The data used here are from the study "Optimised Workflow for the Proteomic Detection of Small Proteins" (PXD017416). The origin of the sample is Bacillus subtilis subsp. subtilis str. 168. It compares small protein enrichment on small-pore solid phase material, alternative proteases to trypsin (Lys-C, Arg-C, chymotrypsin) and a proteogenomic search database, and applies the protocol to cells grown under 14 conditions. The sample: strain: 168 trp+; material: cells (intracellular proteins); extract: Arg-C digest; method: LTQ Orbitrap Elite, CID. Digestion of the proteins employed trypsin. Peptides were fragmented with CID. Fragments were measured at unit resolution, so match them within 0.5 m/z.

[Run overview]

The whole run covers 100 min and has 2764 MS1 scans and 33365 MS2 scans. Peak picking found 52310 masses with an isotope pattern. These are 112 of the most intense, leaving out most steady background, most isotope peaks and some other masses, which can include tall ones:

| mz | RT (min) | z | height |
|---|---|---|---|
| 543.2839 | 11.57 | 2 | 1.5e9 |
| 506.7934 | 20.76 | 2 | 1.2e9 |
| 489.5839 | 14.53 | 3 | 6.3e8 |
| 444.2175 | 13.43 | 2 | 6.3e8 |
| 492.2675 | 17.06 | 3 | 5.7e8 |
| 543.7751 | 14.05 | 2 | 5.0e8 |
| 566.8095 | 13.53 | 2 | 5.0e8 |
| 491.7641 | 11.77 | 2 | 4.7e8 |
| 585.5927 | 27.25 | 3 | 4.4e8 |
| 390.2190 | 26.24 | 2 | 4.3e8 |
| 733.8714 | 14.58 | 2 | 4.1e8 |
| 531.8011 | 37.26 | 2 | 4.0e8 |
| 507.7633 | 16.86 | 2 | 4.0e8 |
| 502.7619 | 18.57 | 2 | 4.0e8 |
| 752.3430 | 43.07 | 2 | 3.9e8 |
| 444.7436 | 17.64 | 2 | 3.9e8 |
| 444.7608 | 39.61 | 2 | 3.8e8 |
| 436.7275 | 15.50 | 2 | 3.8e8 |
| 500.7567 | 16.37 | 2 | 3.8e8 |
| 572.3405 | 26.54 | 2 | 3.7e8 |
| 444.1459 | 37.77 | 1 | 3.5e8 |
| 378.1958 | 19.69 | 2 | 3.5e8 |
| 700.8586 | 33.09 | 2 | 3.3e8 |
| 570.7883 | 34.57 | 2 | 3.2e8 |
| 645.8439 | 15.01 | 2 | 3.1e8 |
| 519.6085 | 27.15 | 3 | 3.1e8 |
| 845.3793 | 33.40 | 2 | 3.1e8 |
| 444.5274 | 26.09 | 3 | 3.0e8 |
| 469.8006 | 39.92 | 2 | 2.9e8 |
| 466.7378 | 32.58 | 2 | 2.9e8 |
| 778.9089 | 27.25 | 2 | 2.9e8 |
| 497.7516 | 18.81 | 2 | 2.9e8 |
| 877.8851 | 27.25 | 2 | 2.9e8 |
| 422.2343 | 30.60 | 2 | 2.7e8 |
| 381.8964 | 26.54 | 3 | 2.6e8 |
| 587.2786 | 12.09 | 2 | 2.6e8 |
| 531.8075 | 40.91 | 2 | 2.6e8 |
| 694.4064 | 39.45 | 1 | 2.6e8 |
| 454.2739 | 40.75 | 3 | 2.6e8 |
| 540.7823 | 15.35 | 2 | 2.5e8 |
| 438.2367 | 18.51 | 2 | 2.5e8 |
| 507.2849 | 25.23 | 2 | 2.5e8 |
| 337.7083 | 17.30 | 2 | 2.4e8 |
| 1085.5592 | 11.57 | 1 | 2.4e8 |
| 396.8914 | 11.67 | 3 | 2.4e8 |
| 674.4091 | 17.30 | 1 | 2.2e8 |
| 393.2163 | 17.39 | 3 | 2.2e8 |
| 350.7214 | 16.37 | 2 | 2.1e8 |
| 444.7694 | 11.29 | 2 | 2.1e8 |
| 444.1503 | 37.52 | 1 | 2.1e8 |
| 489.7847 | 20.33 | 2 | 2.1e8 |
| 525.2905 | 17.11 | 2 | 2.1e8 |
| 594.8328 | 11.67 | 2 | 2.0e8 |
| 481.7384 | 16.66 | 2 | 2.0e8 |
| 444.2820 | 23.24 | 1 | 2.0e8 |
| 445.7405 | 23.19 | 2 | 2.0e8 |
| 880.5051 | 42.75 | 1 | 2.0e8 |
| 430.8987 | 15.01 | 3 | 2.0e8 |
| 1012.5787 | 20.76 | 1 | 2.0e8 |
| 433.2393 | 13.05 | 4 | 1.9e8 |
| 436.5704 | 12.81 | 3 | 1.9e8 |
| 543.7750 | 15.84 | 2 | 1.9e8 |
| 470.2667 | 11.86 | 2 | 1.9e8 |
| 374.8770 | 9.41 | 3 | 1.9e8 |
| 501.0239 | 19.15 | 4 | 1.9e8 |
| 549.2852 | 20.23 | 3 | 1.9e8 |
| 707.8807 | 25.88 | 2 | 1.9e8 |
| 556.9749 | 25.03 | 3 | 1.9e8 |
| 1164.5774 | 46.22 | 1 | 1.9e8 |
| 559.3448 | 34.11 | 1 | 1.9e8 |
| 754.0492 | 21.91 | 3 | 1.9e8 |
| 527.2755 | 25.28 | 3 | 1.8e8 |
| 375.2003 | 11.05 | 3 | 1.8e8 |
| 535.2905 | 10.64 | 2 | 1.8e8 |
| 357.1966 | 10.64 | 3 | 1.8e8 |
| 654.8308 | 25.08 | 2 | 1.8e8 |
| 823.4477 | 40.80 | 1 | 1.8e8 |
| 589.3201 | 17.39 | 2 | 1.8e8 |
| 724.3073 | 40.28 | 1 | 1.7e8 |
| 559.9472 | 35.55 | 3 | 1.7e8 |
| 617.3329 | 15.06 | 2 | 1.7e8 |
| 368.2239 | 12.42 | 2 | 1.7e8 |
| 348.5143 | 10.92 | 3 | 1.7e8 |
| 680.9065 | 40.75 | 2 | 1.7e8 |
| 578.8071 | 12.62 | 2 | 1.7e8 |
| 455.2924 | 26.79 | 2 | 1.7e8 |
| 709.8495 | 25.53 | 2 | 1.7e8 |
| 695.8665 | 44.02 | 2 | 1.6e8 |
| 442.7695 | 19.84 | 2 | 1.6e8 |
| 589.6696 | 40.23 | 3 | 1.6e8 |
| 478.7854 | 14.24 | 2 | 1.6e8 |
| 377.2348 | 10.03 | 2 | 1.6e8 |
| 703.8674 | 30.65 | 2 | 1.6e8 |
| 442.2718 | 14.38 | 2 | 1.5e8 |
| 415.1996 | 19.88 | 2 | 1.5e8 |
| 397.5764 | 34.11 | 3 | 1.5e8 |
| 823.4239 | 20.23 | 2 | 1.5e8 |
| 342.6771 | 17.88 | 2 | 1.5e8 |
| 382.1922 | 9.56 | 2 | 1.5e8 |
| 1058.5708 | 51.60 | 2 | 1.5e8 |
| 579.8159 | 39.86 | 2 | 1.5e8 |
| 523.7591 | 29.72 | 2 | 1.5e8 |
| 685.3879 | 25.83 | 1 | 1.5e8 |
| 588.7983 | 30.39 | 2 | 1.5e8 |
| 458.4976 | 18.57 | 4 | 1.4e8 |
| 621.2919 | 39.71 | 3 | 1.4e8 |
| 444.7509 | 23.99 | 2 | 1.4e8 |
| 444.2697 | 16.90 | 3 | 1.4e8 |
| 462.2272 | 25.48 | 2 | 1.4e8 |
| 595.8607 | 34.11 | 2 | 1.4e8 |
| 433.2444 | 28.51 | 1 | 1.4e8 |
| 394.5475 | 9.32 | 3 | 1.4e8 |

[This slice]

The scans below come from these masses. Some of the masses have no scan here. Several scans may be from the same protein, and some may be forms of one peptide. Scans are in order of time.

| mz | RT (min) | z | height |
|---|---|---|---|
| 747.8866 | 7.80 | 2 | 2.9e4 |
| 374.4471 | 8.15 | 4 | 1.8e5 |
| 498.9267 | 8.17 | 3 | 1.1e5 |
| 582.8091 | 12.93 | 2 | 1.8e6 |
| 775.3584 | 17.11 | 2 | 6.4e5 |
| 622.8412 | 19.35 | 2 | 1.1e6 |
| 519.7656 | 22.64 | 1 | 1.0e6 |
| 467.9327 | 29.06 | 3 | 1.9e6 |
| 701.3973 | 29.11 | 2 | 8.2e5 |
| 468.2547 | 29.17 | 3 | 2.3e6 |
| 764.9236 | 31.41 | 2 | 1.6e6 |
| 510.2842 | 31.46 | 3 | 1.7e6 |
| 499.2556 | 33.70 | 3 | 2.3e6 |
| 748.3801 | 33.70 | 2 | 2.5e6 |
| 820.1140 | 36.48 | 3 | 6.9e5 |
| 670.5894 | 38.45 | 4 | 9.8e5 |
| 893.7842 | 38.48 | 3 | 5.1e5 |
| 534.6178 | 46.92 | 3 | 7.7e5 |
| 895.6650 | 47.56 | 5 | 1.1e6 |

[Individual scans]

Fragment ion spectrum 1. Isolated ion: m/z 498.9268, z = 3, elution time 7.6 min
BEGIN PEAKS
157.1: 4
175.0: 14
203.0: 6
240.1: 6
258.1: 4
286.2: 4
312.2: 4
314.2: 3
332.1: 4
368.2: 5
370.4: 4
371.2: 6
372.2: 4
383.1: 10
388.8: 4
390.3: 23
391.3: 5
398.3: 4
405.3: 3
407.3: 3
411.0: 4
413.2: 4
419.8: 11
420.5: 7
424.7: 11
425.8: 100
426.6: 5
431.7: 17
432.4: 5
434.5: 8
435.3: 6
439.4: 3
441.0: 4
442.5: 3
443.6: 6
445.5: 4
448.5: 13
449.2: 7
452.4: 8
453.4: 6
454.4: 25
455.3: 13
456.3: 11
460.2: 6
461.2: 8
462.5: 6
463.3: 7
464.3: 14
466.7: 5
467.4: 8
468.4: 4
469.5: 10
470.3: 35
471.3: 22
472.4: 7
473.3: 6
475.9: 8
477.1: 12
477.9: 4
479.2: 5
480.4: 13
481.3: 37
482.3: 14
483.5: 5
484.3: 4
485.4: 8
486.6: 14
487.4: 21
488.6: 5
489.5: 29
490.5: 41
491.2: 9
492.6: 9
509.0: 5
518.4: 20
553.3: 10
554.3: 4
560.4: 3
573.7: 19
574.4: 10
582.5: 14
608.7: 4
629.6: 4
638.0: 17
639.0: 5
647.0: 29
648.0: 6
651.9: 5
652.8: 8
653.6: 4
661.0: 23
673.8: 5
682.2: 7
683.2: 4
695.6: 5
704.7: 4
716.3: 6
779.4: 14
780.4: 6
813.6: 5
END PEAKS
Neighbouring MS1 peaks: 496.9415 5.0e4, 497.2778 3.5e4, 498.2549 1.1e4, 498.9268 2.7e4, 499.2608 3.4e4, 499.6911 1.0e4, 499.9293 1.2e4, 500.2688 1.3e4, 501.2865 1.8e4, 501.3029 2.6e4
Peptide call: SDEQKKPEQIHR
Reliability: firm, 99%
Lower-ranked matches: none
From: Deferrochelatase (efeB, P39597)
Peak identities:
m/z 175.0: y(1) or a(2)
m/z 203.0: b(2)
m/z 312.2: y(2)
m/z 332.1: b(3)
m/z 390.3: y(6)^2
m/z 454.4: y(7)^2
m/z 460.2: b(4)
m/z 470.3: y(11)^3
m/z 518.4: y(8)^2
m/z 553.3: y(4)
m/z 554.3: y(4) 13C
m/z 582.5: y(9)^2
m/z 647.0: y(10)^2
m/z 661.0: b(11)^2
m/z 716.3: b(6)
m/z 779.4: y(6)
m/z 780.4: y(6) 13C

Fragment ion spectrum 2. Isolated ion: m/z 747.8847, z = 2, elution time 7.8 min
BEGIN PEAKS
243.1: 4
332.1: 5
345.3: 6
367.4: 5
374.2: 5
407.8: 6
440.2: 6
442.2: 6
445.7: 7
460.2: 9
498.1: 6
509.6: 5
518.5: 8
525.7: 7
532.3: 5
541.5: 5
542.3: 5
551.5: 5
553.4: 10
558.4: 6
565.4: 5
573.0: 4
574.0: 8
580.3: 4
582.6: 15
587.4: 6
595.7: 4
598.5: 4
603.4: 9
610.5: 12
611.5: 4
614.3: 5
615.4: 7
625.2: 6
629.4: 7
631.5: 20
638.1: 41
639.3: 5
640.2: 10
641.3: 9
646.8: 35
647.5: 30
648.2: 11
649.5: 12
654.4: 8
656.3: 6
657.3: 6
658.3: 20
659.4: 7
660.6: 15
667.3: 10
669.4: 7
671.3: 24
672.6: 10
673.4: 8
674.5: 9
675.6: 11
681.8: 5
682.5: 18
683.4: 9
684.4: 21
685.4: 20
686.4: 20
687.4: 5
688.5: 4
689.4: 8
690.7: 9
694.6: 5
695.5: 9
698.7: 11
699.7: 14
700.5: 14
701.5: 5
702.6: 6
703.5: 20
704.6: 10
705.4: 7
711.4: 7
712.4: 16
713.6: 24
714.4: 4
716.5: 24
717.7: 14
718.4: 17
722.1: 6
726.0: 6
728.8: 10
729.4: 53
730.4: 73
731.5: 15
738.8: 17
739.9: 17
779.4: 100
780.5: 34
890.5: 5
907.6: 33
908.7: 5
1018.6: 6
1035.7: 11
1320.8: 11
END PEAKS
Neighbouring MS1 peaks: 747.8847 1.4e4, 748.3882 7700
Same neutral mass as scan 1, at another charge and at about the same time. Recurring here: that scan's b(3), b(4), b(6), y(4), y(6), y(8)^2, y(9)^2 and y(10)^2.
Peptide call: SDEQKKPEQIHR
Reliability: firm, 99%
Lower-ranked matches: none
From: Deferrochelatase (efeB, P39597)
Peak identities:
m/z 332.1: b(3)
m/z 442.2: b(4)-H2O
m/z 460.2: b(4)
m/z 518.5: y(8)^2
m/z 553.4: y(4)
m/z 582.6: y(9)^2
m/z 638.1: y(10)-H2O^2
m/z 646.8: y(10)^2
m/z 682.5: y(5)
m/z 683.4: y(5) 13C
m/z 716.5: b(6)
m/z 717.7: b(6) 13C
m/z 738.8: precursor-H2O^2
m/z 779.4: y(6)
m/z 780.5: y(6) 13C
m/z 890.5: y(7)-NH3
m/z 907.6: y(7)
m/z 908.7: y(7) 13C
m/z 1018.6: y(8)-NH3
m/z 1035.7: y(8)
m/z 1320.8: b(11)

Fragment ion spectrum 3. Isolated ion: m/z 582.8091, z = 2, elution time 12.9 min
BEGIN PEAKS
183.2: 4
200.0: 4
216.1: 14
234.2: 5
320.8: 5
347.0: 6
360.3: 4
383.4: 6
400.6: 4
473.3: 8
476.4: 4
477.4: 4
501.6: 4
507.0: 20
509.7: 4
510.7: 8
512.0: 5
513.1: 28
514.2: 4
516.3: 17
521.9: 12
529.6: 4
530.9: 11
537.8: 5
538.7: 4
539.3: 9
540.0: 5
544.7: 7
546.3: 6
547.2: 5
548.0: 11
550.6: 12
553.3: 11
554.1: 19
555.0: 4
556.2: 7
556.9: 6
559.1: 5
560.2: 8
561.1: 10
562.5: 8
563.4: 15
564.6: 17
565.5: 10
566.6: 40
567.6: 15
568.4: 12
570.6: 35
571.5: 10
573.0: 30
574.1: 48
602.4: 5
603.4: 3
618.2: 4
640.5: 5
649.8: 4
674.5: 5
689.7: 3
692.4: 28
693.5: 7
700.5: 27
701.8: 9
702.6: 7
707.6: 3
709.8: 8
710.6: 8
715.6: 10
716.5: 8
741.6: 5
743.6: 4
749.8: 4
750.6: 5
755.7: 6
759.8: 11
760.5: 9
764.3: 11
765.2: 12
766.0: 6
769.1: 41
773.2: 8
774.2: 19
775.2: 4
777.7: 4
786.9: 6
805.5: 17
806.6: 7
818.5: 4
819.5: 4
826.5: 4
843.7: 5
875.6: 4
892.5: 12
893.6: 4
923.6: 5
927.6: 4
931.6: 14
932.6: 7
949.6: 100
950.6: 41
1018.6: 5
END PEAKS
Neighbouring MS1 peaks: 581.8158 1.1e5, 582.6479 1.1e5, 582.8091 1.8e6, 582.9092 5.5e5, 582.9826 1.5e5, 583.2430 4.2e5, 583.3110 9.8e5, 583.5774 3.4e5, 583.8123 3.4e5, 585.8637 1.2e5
Peptide call: SKGSIESEISK
Reliability: firm, 99%
Lower-ranked matches: none
From: Uncharacterized protein YbcI (ybcI, O34380)
Peak identities:
m/z 216.1: b(2)
m/z 234.2: y(2)
m/z 360.3: b(4)
m/z 473.3: b(5)
m/z 476.4: y(4)
m/z 539.3: y(10)^2
m/z 563.4: y(5)
m/z 574.1: precursor-H2O^2
m/z 602.4: b(6)
m/z 692.4: y(6)
m/z 693.5: y(6) 13C
m/z 805.5: y(7)
m/z 806.6: y(7) 13C
m/z 818.5: b(8)
m/z 892.5: y(8)
m/z 893.6: y(8) 13C
m/z 931.6: b(9)
m/z 932.6: b(9) 13C
m/z 949.6: y(9)
m/z 950.6: y(9) 13C
m/z 1018.6: b(10)

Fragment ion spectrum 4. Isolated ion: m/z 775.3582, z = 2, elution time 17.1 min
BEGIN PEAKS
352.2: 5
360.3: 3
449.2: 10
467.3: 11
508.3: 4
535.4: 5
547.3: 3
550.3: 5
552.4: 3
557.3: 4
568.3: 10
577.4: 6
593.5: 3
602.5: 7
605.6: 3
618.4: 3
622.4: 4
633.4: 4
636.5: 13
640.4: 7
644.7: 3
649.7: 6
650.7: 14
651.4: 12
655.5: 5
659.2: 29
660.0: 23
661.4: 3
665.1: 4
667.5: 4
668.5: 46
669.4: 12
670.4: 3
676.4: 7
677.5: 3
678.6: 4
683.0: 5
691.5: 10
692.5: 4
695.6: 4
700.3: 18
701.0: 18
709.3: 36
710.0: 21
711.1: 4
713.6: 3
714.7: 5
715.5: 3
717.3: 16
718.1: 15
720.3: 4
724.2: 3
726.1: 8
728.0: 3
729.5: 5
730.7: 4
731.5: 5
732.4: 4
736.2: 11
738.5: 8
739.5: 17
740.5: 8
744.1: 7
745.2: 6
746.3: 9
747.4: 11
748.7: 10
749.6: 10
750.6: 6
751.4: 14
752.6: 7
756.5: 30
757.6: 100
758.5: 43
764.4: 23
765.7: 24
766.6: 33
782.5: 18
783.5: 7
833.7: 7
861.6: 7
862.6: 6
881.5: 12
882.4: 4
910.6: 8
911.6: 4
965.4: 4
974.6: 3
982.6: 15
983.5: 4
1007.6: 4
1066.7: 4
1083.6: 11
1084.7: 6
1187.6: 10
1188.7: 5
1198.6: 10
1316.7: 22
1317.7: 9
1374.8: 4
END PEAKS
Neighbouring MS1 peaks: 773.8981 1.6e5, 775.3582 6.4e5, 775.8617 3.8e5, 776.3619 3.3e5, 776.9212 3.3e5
Peptide call: VDHDTTIKNYETN
Reliability: firm, 99%
Lower-ranked matches: none
From: Serine-protein kinase RsbW (rsbW, P17904)
Peak identities:
m/z 352.2: b(3)
m/z 449.2: b(4)-H2O
m/z 467.3: b(4)
m/z 508.3: y(4)-H2O
m/z 550.3: b(5)-H2O
m/z 568.3: b(5)
m/z 622.4: y(5)-H2O
m/z 640.4: y(5)
m/z 651.4: b(6)-H2O
m/z 668.5: y(11)^2
m/z 669.4: b(6)
m/z 670.4: b(6) 13C
m/z 709.3: b(12)^2
m/z 726.1: y(12)^2
m/z 751.4: y(6)-NH3
m/z 752.6: y(6)-NH3 13C
m/z 764.4: b(7)-H2O
m/z 766.6: precursor-H2O^2
m/z 782.5: b(7)
m/z 783.5: b(7) 13C
m/z 881.5: y(7)
m/z 882.4: y(7) 13C
m/z 910.6: b(8)
m/z 911.6: b(8) 13C
m/z 982.6: y(8)
m/z 983.5: y(8) 13C
m/z 1007.6: b(9)-NH3
m/z 1083.6: y(9)
m/z 1084.7: y(9) 13C
m/z 1187.6: b(10)
m/z 1188.7: b(10) 13C
m/z 1198.6: y(10)
m/z 1316.7: b(11)

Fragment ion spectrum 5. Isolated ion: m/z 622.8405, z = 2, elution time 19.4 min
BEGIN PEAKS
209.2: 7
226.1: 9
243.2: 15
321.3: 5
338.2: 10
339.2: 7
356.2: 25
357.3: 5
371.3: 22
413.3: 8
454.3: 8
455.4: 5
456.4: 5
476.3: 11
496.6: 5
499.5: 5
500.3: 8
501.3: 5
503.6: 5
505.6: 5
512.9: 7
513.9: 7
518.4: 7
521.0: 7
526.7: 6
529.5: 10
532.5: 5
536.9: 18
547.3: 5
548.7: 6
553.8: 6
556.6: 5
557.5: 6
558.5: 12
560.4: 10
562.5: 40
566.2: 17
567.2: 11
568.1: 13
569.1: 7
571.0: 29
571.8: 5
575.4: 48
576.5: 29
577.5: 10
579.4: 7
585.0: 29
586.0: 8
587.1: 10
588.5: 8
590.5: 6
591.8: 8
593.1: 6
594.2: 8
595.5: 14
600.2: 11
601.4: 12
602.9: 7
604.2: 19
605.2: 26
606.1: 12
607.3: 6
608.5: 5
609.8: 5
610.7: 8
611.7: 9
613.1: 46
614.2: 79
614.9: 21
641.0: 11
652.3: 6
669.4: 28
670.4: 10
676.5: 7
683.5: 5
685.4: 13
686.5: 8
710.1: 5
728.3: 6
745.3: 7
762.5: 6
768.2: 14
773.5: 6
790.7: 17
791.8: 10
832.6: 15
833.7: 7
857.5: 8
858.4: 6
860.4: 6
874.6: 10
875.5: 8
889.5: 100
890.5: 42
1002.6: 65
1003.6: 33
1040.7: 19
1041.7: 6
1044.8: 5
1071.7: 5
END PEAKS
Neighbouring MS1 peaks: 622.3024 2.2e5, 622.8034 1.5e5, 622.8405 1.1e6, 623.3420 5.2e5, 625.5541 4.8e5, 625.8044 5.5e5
Peptide call: NKLGFNAEPVR
Reliability: firm, 99%
Lower-ranked matches: none
From: Manganese-dependent inorganic pyrophosphatase (ppaC, P37487)
Peak identities:
m/z 226.1: b(2)-NH3
m/z 243.2: b(2)
m/z 338.2: b(3)-H2O
m/z 356.2: b(3)
m/z 357.3: b(3) 13C
m/z 371.3: y(3)
m/z 413.3: b(4)
m/z 500.3: y(4)
m/z 560.4: b(5)
m/z 614.2: precursor-H2O^2
m/z 685.4: y(6)
m/z 686.5: y(6) 13C
m/z 728.3: b(7)-NH3
m/z 745.3: b(7)
m/z 832.6: y(7)
m/z 833.7: y(7) 13C
m/z 857.5: b(8)-NH3
m/z 874.6: b(8)
m/z 889.5: y(8)
m/z 890.5: y(8) 13C
m/z 1002.6: y(9)
m/z 1003.6: y(9) 13C

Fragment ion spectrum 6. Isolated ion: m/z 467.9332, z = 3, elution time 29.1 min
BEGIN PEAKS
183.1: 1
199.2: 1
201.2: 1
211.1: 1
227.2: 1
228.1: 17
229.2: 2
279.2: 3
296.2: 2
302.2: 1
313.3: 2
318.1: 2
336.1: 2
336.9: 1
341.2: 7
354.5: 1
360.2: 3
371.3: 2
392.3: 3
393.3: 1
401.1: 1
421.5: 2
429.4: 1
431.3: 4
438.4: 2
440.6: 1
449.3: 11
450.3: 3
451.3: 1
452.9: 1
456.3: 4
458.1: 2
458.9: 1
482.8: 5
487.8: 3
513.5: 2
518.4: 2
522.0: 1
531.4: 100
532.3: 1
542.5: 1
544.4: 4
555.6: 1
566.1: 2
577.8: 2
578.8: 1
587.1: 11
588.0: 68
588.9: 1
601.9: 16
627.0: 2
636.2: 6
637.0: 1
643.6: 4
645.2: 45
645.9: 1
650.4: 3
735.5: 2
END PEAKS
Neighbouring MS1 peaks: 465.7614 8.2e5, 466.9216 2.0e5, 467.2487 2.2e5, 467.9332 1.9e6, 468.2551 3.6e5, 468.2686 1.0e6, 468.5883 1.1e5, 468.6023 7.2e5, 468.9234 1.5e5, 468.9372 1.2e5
Peptide call: INIPYEKIANAR
Reliability: firm, 99%
Lower-ranked matches: none
From: Ribosome maturation factor RimP (rimP, P32726)
Peak identities:
m/z 228.1: b(2)
m/z 341.2: b(3)
m/z 360.2: y(3)
m/z 431.3: y(4)
m/z 438.4: b(4)
m/z 482.8: y(8)^2
m/z 531.4: y(9)^2
m/z 544.4: y(5)
m/z 588.0: y(10)^2
m/z 645.2: y(11)^2

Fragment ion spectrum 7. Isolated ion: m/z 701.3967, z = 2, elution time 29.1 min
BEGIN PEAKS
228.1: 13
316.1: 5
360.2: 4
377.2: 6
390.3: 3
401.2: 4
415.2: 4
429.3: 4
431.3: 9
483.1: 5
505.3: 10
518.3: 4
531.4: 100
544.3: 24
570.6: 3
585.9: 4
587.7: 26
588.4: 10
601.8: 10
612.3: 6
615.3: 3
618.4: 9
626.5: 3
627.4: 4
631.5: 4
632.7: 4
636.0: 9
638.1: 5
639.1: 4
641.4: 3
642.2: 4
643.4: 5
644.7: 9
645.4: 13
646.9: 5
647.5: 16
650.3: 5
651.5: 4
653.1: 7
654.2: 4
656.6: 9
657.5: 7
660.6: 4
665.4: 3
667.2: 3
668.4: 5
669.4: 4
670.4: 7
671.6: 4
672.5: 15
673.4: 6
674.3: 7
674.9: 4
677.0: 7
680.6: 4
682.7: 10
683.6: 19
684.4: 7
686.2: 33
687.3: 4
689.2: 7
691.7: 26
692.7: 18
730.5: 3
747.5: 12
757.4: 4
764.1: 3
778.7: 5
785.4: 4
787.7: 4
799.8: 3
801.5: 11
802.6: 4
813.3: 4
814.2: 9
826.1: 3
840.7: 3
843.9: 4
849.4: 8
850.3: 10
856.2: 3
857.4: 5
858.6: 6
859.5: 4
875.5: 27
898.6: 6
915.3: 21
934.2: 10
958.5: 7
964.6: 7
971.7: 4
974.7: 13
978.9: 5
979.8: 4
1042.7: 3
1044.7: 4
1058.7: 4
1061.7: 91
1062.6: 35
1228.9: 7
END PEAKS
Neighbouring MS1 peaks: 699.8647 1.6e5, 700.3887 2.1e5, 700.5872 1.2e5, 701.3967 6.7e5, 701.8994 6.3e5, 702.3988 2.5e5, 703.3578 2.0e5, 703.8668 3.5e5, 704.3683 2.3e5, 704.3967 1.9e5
Same neutral mass as scan 6, at another charge and at about the same time. Shared peaks include scan 6's b(2), y(3), y(4), y(5) and y(9)^2.
Peptide call: INIPYEKIANAR
Reliability: firm, 99%
Lower-ranked matches: none
From: Ribosome maturation factor RimP (rimP, P32726)
Peak identities:
m/z 228.1: b(2)
m/z 360.2: y(3)
m/z 431.3: y(4)
m/z 531.4: y(9)^2
m/z 544.3: y(5)
m/z 636.0: y(11)-H2O^2
m/z 672.5: y(6)
m/z 673.4: y(6) 13C
m/z 730.5: b(6)
m/z 801.5: y(7)
m/z 802.6: y(7) 13C
m/z 858.6: b(7)
m/z 859.5: b(7) 13C
m/z 964.6: y(8)
m/z 971.7: b(8)
m/z 1042.7: b(9)
m/z 1061.7: y(9)
m/z 1062.6: y(9) 13C

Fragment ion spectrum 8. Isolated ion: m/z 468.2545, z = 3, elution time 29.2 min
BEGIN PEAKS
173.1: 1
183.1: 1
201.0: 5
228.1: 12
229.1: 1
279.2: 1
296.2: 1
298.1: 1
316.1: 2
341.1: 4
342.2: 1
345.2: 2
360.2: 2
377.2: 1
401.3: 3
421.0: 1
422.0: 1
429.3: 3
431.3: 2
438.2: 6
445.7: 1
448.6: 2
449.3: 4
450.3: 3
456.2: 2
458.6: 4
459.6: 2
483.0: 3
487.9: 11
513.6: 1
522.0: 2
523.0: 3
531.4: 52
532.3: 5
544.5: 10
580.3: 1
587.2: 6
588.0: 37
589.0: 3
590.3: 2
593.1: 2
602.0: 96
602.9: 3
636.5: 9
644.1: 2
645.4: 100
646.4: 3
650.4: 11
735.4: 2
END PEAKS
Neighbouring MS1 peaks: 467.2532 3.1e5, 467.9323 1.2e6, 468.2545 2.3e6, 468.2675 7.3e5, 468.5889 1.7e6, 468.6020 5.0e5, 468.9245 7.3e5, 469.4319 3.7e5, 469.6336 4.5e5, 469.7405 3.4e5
Against scan 7, this peptide measures about 0.96 Da heavier. The peaks in common include that scan's y(4), y(5) and y(9)^2.
Peptide call: IN(deam)IPYEKIANAR
Reliability: fair, 75%
Lower-ranked matches: INIPYEKIANAR via the M+1 peak - speculative, 15%
From: Ribosome maturation factor RimP (rimP, P32726)
Peak identities (first sequence):
m/z 201.0: a(2)
m/z 228.1: y(2)-H2O
m/z 401.3: y(7)^2
m/z 431.3: y(4)
m/z 483.0: y(8)^2
m/z 531.4: y(9)^2
m/z 544.5: y(5)
m/z 588.0: y(10)^2
m/z 636.5: y(11)-H2O^2
m/z 645.4: y(11)^2

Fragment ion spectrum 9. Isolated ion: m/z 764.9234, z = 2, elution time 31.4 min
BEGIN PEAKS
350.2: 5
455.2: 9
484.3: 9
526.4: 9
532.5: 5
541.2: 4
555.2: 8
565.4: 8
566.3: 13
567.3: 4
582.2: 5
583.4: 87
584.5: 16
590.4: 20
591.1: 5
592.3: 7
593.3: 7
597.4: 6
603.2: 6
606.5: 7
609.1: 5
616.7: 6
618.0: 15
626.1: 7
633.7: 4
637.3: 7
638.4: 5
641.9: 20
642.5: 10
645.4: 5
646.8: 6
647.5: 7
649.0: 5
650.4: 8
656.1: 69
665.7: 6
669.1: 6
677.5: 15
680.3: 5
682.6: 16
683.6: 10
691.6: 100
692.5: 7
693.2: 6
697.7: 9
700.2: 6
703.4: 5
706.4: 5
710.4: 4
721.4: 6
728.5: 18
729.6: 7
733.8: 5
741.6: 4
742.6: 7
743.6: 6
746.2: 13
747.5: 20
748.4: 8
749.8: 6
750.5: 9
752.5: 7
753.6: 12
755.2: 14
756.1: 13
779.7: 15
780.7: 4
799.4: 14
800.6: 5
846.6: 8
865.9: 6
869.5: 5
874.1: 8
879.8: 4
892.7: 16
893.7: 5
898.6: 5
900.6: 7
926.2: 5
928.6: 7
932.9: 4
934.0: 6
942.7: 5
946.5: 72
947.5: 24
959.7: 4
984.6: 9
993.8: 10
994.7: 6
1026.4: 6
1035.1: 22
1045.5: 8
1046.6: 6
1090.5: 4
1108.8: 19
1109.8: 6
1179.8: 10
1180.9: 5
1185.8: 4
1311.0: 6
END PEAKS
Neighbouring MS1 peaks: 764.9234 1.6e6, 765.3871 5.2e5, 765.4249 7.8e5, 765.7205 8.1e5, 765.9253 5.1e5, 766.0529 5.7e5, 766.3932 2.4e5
Peptide call: KKQVVPVLTDAMAE
Reliability: firm, 99%
Lower-ranked matches: none
From: Manganese-dependent inorganic pyrophosphatase (ppaC, P37487)
Peak identities:
m/z 350.2: y(3)
m/z 484.3: b(4)
m/z 565.4: b(5)-H2O
m/z 566.3: b(5)-NH3
m/z 567.3: b(5)-NH3 13C
m/z 583.4: b(5)
m/z 584.5: b(5) 13C
m/z 590.4: b(11)^2
m/z 637.3: y(6)
m/z 656.1: b(12)^2
m/z 691.6: b(13)^2
m/z 750.5: y(7)
m/z 779.7: b(7)
m/z 780.7: b(7) 13C
m/z 892.7: b(8)
m/z 893.7: b(8) 13C
m/z 946.5: y(9)
m/z 947.5: y(9) 13C
m/z 993.8: b(9)
m/z 994.7: b(9) 13C
m/z 1045.5: y(10)
m/z 1046.6: y(10) 13C
m/z 1108.8: b(10)
m/z 1109.8: b(10) 13C
m/z 1179.8: b(11)
m/z 1180.9: b(11) 13C

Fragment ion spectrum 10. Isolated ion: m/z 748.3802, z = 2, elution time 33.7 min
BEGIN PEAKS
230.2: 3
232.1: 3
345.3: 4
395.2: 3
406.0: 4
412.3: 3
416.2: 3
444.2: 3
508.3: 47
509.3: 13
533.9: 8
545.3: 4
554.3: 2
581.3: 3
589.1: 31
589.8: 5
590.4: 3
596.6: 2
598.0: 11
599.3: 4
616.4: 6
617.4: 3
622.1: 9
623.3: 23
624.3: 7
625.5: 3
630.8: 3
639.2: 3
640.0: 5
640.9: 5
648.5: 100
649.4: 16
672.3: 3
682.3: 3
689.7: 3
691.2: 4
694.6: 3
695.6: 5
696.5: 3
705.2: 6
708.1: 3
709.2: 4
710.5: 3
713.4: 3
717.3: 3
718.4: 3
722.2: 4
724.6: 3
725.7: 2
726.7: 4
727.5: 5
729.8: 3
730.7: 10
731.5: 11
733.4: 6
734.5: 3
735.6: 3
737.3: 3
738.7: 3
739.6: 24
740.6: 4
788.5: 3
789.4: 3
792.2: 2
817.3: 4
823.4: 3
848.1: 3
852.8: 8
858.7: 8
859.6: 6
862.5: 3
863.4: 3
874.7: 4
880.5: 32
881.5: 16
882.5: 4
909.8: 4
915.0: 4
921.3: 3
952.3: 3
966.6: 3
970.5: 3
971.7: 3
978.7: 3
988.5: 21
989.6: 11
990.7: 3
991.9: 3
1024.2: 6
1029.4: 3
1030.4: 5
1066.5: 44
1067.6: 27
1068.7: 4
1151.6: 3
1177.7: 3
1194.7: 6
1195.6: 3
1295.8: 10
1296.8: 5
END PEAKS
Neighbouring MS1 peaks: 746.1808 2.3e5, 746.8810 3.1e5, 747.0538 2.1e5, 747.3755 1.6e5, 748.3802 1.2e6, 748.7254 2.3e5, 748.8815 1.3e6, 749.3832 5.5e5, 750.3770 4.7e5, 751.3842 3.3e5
Peptide call: SITQWEKDYLGR
Reliability: firm, 99%
Lower-ranked matches: none
From: Uncharacterized protein YbcI (ybcI, O34380)
Peak identities:
m/z 232.1: y(2)
m/z 345.3: y(3)
m/z 412.3: b(4)-H2O
m/z 508.3: y(4)
m/z 509.3: y(4) 13C
m/z 589.1: y(9)-H2O^2
m/z 598.0: y(9)^2
m/z 616.4: b(5)
m/z 617.4: b(5) 13C
m/z 623.3: y(5)
m/z 624.3: y(5) 13C
m/z 648.5: y(10)^2
m/z 733.4: y(6)-H2O
m/z 739.6: precursor-H2O^2
m/z 862.5: y(7)-H2O
m/z 863.4: y(7)-NH3
m/z 880.5: y(7)
m/z 881.5: y(7) 13C
m/z 970.5: b(8)-H2O
m/z 988.5: b(8)
m/z 989.6: b(8) 13C
m/z 1066.5: y(8)
m/z 1067.6: y(8) 13C
m/z 1151.6: b(9)
m/z 1194.7: y(9)
m/z 1195.6: y(9) 13C
m/z 1295.8: y(10)
m/z 1296.8: y(10) 13C

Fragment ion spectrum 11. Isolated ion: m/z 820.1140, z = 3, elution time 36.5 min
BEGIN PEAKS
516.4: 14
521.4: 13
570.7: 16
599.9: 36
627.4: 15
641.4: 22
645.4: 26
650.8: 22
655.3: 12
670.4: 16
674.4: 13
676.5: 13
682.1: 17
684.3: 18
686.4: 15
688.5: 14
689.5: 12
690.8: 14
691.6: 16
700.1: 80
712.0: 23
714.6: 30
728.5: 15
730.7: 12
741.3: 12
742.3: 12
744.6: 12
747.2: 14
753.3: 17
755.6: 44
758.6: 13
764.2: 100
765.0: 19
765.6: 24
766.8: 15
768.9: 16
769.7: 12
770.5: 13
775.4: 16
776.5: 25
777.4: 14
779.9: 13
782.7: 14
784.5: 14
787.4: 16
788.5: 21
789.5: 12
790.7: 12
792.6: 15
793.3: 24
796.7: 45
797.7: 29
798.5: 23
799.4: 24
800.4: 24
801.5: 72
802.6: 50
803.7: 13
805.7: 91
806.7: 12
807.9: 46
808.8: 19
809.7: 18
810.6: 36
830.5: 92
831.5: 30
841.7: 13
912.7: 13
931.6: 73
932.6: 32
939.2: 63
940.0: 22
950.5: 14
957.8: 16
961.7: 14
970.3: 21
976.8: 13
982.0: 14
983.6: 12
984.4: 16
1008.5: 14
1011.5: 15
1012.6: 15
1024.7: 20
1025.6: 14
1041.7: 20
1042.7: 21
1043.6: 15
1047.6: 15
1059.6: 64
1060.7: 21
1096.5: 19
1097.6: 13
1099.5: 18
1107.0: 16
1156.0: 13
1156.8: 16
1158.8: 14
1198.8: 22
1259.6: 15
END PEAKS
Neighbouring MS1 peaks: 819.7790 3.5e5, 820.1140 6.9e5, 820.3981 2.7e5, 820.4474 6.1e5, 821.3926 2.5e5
Peptide call: SLLGKKVDEEVTVQTPGGEMLVK via the M+1 peak
Reliability: firm, 99%
Lower-ranked matches: none
From: Transcription elongation factor GreA (greA, P80240)
Peak identities:
m/z 599.9: b(11)^2
m/z 627.4: b(6)
m/z 676.5: y(6)
m/z 700.1: b(13)^2
m/z 744.6: y(14)^2
m/z 764.2: b(14)^2
m/z 805.7: b(15)-H2O^2
m/z 830.5: y(8)
m/z 831.5: y(8) 13C
m/z 931.6: y(9)
m/z 932.6: y(9) 13C
m/z 1059.6: y(10)
m/z 1060.7: y(10) 13C
m/z 1158.8: y(11)
m/z 1198.8: b(11)
m/z 1259.6: y(12)

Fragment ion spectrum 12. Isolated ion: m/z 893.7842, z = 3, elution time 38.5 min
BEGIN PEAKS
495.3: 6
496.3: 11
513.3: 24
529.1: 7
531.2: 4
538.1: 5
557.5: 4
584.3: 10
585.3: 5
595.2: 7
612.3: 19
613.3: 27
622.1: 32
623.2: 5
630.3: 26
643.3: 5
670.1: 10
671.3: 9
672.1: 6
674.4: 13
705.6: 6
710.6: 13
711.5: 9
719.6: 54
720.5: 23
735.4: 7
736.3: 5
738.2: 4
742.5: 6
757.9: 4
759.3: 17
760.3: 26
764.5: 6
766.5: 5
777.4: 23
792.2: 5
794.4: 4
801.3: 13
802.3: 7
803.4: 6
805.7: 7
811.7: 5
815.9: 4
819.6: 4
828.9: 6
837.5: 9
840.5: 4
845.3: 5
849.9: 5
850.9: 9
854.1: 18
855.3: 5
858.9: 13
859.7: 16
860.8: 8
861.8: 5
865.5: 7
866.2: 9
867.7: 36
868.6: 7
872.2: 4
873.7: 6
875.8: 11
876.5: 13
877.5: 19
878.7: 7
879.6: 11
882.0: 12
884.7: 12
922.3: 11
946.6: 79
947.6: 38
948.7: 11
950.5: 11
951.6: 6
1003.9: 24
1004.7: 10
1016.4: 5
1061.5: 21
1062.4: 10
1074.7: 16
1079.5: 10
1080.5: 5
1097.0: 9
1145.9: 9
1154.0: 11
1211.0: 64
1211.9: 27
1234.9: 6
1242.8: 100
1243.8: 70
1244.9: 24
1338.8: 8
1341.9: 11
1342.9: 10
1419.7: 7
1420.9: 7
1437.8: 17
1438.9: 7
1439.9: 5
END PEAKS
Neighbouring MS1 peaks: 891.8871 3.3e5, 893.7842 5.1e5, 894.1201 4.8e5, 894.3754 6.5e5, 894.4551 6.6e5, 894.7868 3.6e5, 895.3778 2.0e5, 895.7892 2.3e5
Peptide call: MKNNADYIEMKVPAQPEYVGIIR
Reliability: firm, 99%
Lower-ranked matches: none
From: Serine-protein kinase RsbW (rsbW, P17904)
Peak identities:
m/z 557.5: y(5)
m/z 622.1: y(11)^2
m/z 670.1: b(11)^2
m/z 674.4: b(6)
m/z 710.6: b(12)-H2O^2
m/z 719.6: b(12)^2
m/z 720.5: y(6)
m/z 801.3: y(14)^2
m/z 837.5: b(7)
m/z 865.5: y(15)^2
m/z 867.7: b(15)^2
m/z 922.3: y(16)^2
m/z 946.6: y(8)
m/z 947.6: y(8) 13C
m/z 950.5: b(8)
m/z 951.6: b(8) 13C
m/z 1003.9: y(17)^2
m/z 1061.5: y(18)^2 or b(9)-H2O
m/z 1074.7: y(9)
m/z 1079.5: b(9)
m/z 1080.5: b(9) 13C
m/z 1145.9: y(10)
m/z 1154.0: y(20)^2
m/z 1211.0: y(21)^2
m/z 1242.8: y(11)
m/z 1243.8: y(11) 13C
m/z 1338.8: b(11)
m/z 1341.9: y(12)
m/z 1342.9: y(12) 13C
m/z 1437.8: b(12)
m/z 1438.9: b(12) 13C

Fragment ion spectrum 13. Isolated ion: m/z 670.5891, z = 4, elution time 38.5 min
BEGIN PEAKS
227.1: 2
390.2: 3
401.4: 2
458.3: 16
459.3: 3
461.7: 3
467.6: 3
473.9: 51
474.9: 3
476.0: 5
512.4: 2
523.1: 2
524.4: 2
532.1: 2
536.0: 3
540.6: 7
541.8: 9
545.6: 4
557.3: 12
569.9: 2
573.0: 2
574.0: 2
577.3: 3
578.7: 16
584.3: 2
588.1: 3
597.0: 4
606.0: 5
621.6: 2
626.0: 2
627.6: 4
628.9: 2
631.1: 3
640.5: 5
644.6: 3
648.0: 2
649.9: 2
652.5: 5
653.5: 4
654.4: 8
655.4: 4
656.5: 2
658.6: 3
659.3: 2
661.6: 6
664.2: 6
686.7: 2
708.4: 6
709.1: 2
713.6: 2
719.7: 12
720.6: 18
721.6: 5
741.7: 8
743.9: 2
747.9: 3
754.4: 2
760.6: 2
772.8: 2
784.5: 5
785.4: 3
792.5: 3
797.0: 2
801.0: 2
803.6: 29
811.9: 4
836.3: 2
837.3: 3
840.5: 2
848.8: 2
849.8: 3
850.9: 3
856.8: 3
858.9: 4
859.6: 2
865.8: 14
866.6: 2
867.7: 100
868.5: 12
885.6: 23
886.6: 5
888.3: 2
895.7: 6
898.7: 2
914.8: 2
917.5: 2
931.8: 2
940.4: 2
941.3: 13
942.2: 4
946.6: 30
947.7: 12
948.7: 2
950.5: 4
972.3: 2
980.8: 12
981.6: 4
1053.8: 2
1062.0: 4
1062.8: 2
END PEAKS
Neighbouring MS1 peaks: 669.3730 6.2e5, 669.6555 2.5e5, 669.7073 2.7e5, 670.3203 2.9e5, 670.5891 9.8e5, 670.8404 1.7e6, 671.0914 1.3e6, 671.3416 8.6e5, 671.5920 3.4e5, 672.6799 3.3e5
Same neutral mass as scan 12, in a different charge state and at about the same time. Shared peaks include scan 12's b(7), b(8), b(12)^2, b(15)^2, y(5), y(6), y(8) and y(15)^2.
Peptide call: MKNNADYIEMKVPAQPEYVGIIR
Reliability: firm, 99%
Lower-ranked matches: none
From: Serine-protein kinase RsbW (rsbW, P17904)
Peak identities:
m/z 401.4: y(3)
m/z 458.3: y(4)
m/z 459.3: y(4) 13C
m/z 473.9: y(8)^2
m/z 557.3: y(5)
m/z 578.7: b(15)^3
m/z 654.4: b(17)^3
m/z 719.7: b(12)^2
m/z 720.6: y(6)
m/z 721.6: y(6) 13C
m/z 741.7: b(19)^3
m/z 803.6: b(14)^2
m/z 837.3: b(7)
m/z 865.8: y(15)^2
m/z 867.7: b(15)^2
m/z 946.6: y(8)
m/z 947.7: y(8) 13C
m/z 950.5: b(8)
m/z 980.8: b(17)^2

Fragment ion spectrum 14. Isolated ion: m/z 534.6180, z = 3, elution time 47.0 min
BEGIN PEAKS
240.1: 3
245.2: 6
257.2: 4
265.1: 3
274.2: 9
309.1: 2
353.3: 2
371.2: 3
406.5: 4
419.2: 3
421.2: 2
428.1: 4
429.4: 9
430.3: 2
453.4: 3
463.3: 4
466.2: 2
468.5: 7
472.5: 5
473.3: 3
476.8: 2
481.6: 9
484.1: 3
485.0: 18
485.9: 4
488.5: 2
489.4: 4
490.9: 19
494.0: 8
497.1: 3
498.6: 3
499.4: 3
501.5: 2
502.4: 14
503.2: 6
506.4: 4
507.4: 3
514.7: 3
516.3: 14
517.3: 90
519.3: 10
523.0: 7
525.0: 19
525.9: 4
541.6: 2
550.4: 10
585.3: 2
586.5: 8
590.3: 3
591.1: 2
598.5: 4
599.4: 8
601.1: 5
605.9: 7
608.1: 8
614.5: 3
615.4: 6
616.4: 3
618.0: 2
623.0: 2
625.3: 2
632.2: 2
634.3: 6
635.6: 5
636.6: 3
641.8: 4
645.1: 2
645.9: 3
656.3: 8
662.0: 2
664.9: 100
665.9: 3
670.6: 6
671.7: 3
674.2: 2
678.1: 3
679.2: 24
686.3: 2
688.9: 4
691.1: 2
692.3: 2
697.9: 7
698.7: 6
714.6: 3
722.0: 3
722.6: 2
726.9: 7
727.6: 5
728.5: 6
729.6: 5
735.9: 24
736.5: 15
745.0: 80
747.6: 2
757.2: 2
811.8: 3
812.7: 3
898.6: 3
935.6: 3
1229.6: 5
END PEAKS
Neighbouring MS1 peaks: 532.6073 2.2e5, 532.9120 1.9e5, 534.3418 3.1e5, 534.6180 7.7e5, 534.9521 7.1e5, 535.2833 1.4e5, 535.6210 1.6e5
Peptide call: LC(cam)NDLEKNLEKIL
Reliability: firm, 99%
Lower-ranked matches: none
From: Uncharacterized protein YbcI (ybcI, O34380)
Peak identities:
m/z 245.2: y(2)
m/z 274.2: b(2)
m/z 429.4: y(7)^2
m/z 490.9: b(12)^3 or y(12)-H2O^3
m/z 502.4: y(4)
m/z 550.4: y(9)^2
m/z 656.3: y(11)-H2O^2 or y(11)-NH3^2
m/z 664.9: y(11)^2
m/z 679.2: b(11)^2
m/z 735.9: b(12)^2 or y(12)-H2O^2
m/z 745.0: y(12)^2
m/z 1229.6: b(10)

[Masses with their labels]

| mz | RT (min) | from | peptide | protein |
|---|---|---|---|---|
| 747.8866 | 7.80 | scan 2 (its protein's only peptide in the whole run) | SDEQKKPEQIHR | efeB (rests on one peptide) |
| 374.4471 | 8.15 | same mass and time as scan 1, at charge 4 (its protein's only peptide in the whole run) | SDEQKKPEQIHR | efeB (rests on one peptide) |
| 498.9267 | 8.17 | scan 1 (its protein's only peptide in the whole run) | SDEQKKPEQIHR | efeB (rests on one peptide) |
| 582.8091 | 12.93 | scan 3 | SKGSIESEISK | ybcI |
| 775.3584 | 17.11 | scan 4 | VDHDTTIKNYETN | rsbW |
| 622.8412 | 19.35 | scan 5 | NKLGFNAEPVR | ppaC |
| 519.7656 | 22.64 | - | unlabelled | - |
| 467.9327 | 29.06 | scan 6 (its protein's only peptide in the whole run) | INIPYEKIANAR | rimP (rests on one peptide) |
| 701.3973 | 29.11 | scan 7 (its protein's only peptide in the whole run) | INIPYEKIANAR | rimP (rests on one peptide) |
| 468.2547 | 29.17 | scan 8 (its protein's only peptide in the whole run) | IN(deam)IPYEKIANAR (uncertain) | rimP (rests on one peptide) |
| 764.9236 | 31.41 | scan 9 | KKQVVPVLTDAMAE | ppaC |
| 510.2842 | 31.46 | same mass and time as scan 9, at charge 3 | KKQVVPVLTDAMAE | ppaC |
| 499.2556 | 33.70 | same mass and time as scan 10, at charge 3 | SITQWEKDYLGR | ybcI |
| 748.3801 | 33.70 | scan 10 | SITQWEKDYLGR | ybcI |
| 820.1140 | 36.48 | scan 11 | SLLGKKVDEEVTVQTPGGEMLVK via the M+1 peak | greA |
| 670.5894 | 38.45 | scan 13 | MKNNADYIEMKVPAQPEYVGIIR | rsbW |
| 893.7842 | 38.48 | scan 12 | MKNNADYIEMKVPAQPEYVGIIR | rsbW |
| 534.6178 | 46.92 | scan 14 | LC(cam)NDLEKNLEKIL | ybcI |
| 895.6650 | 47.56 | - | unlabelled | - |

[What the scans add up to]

- Scans 3, 10 and 14: 3 peptides of Uncharacterized protein YbcI (ybcI, O34380). These scans cover residues 4-26 and 112-124 of its 124 residues.
- Scans 4, 12 and 13: 2 peptides of Serine-protein kinase RsbW (rsbW, P17904). These scans cover residues 1-23 and 148-160 of its 160 residues.
- Scans 5 and 9: 2 peptides of Manganese-dependent inorganic pyrophosphatase (ppaC, P37487). These scans cover residues 28-38 and 296-309 of its 309 residues.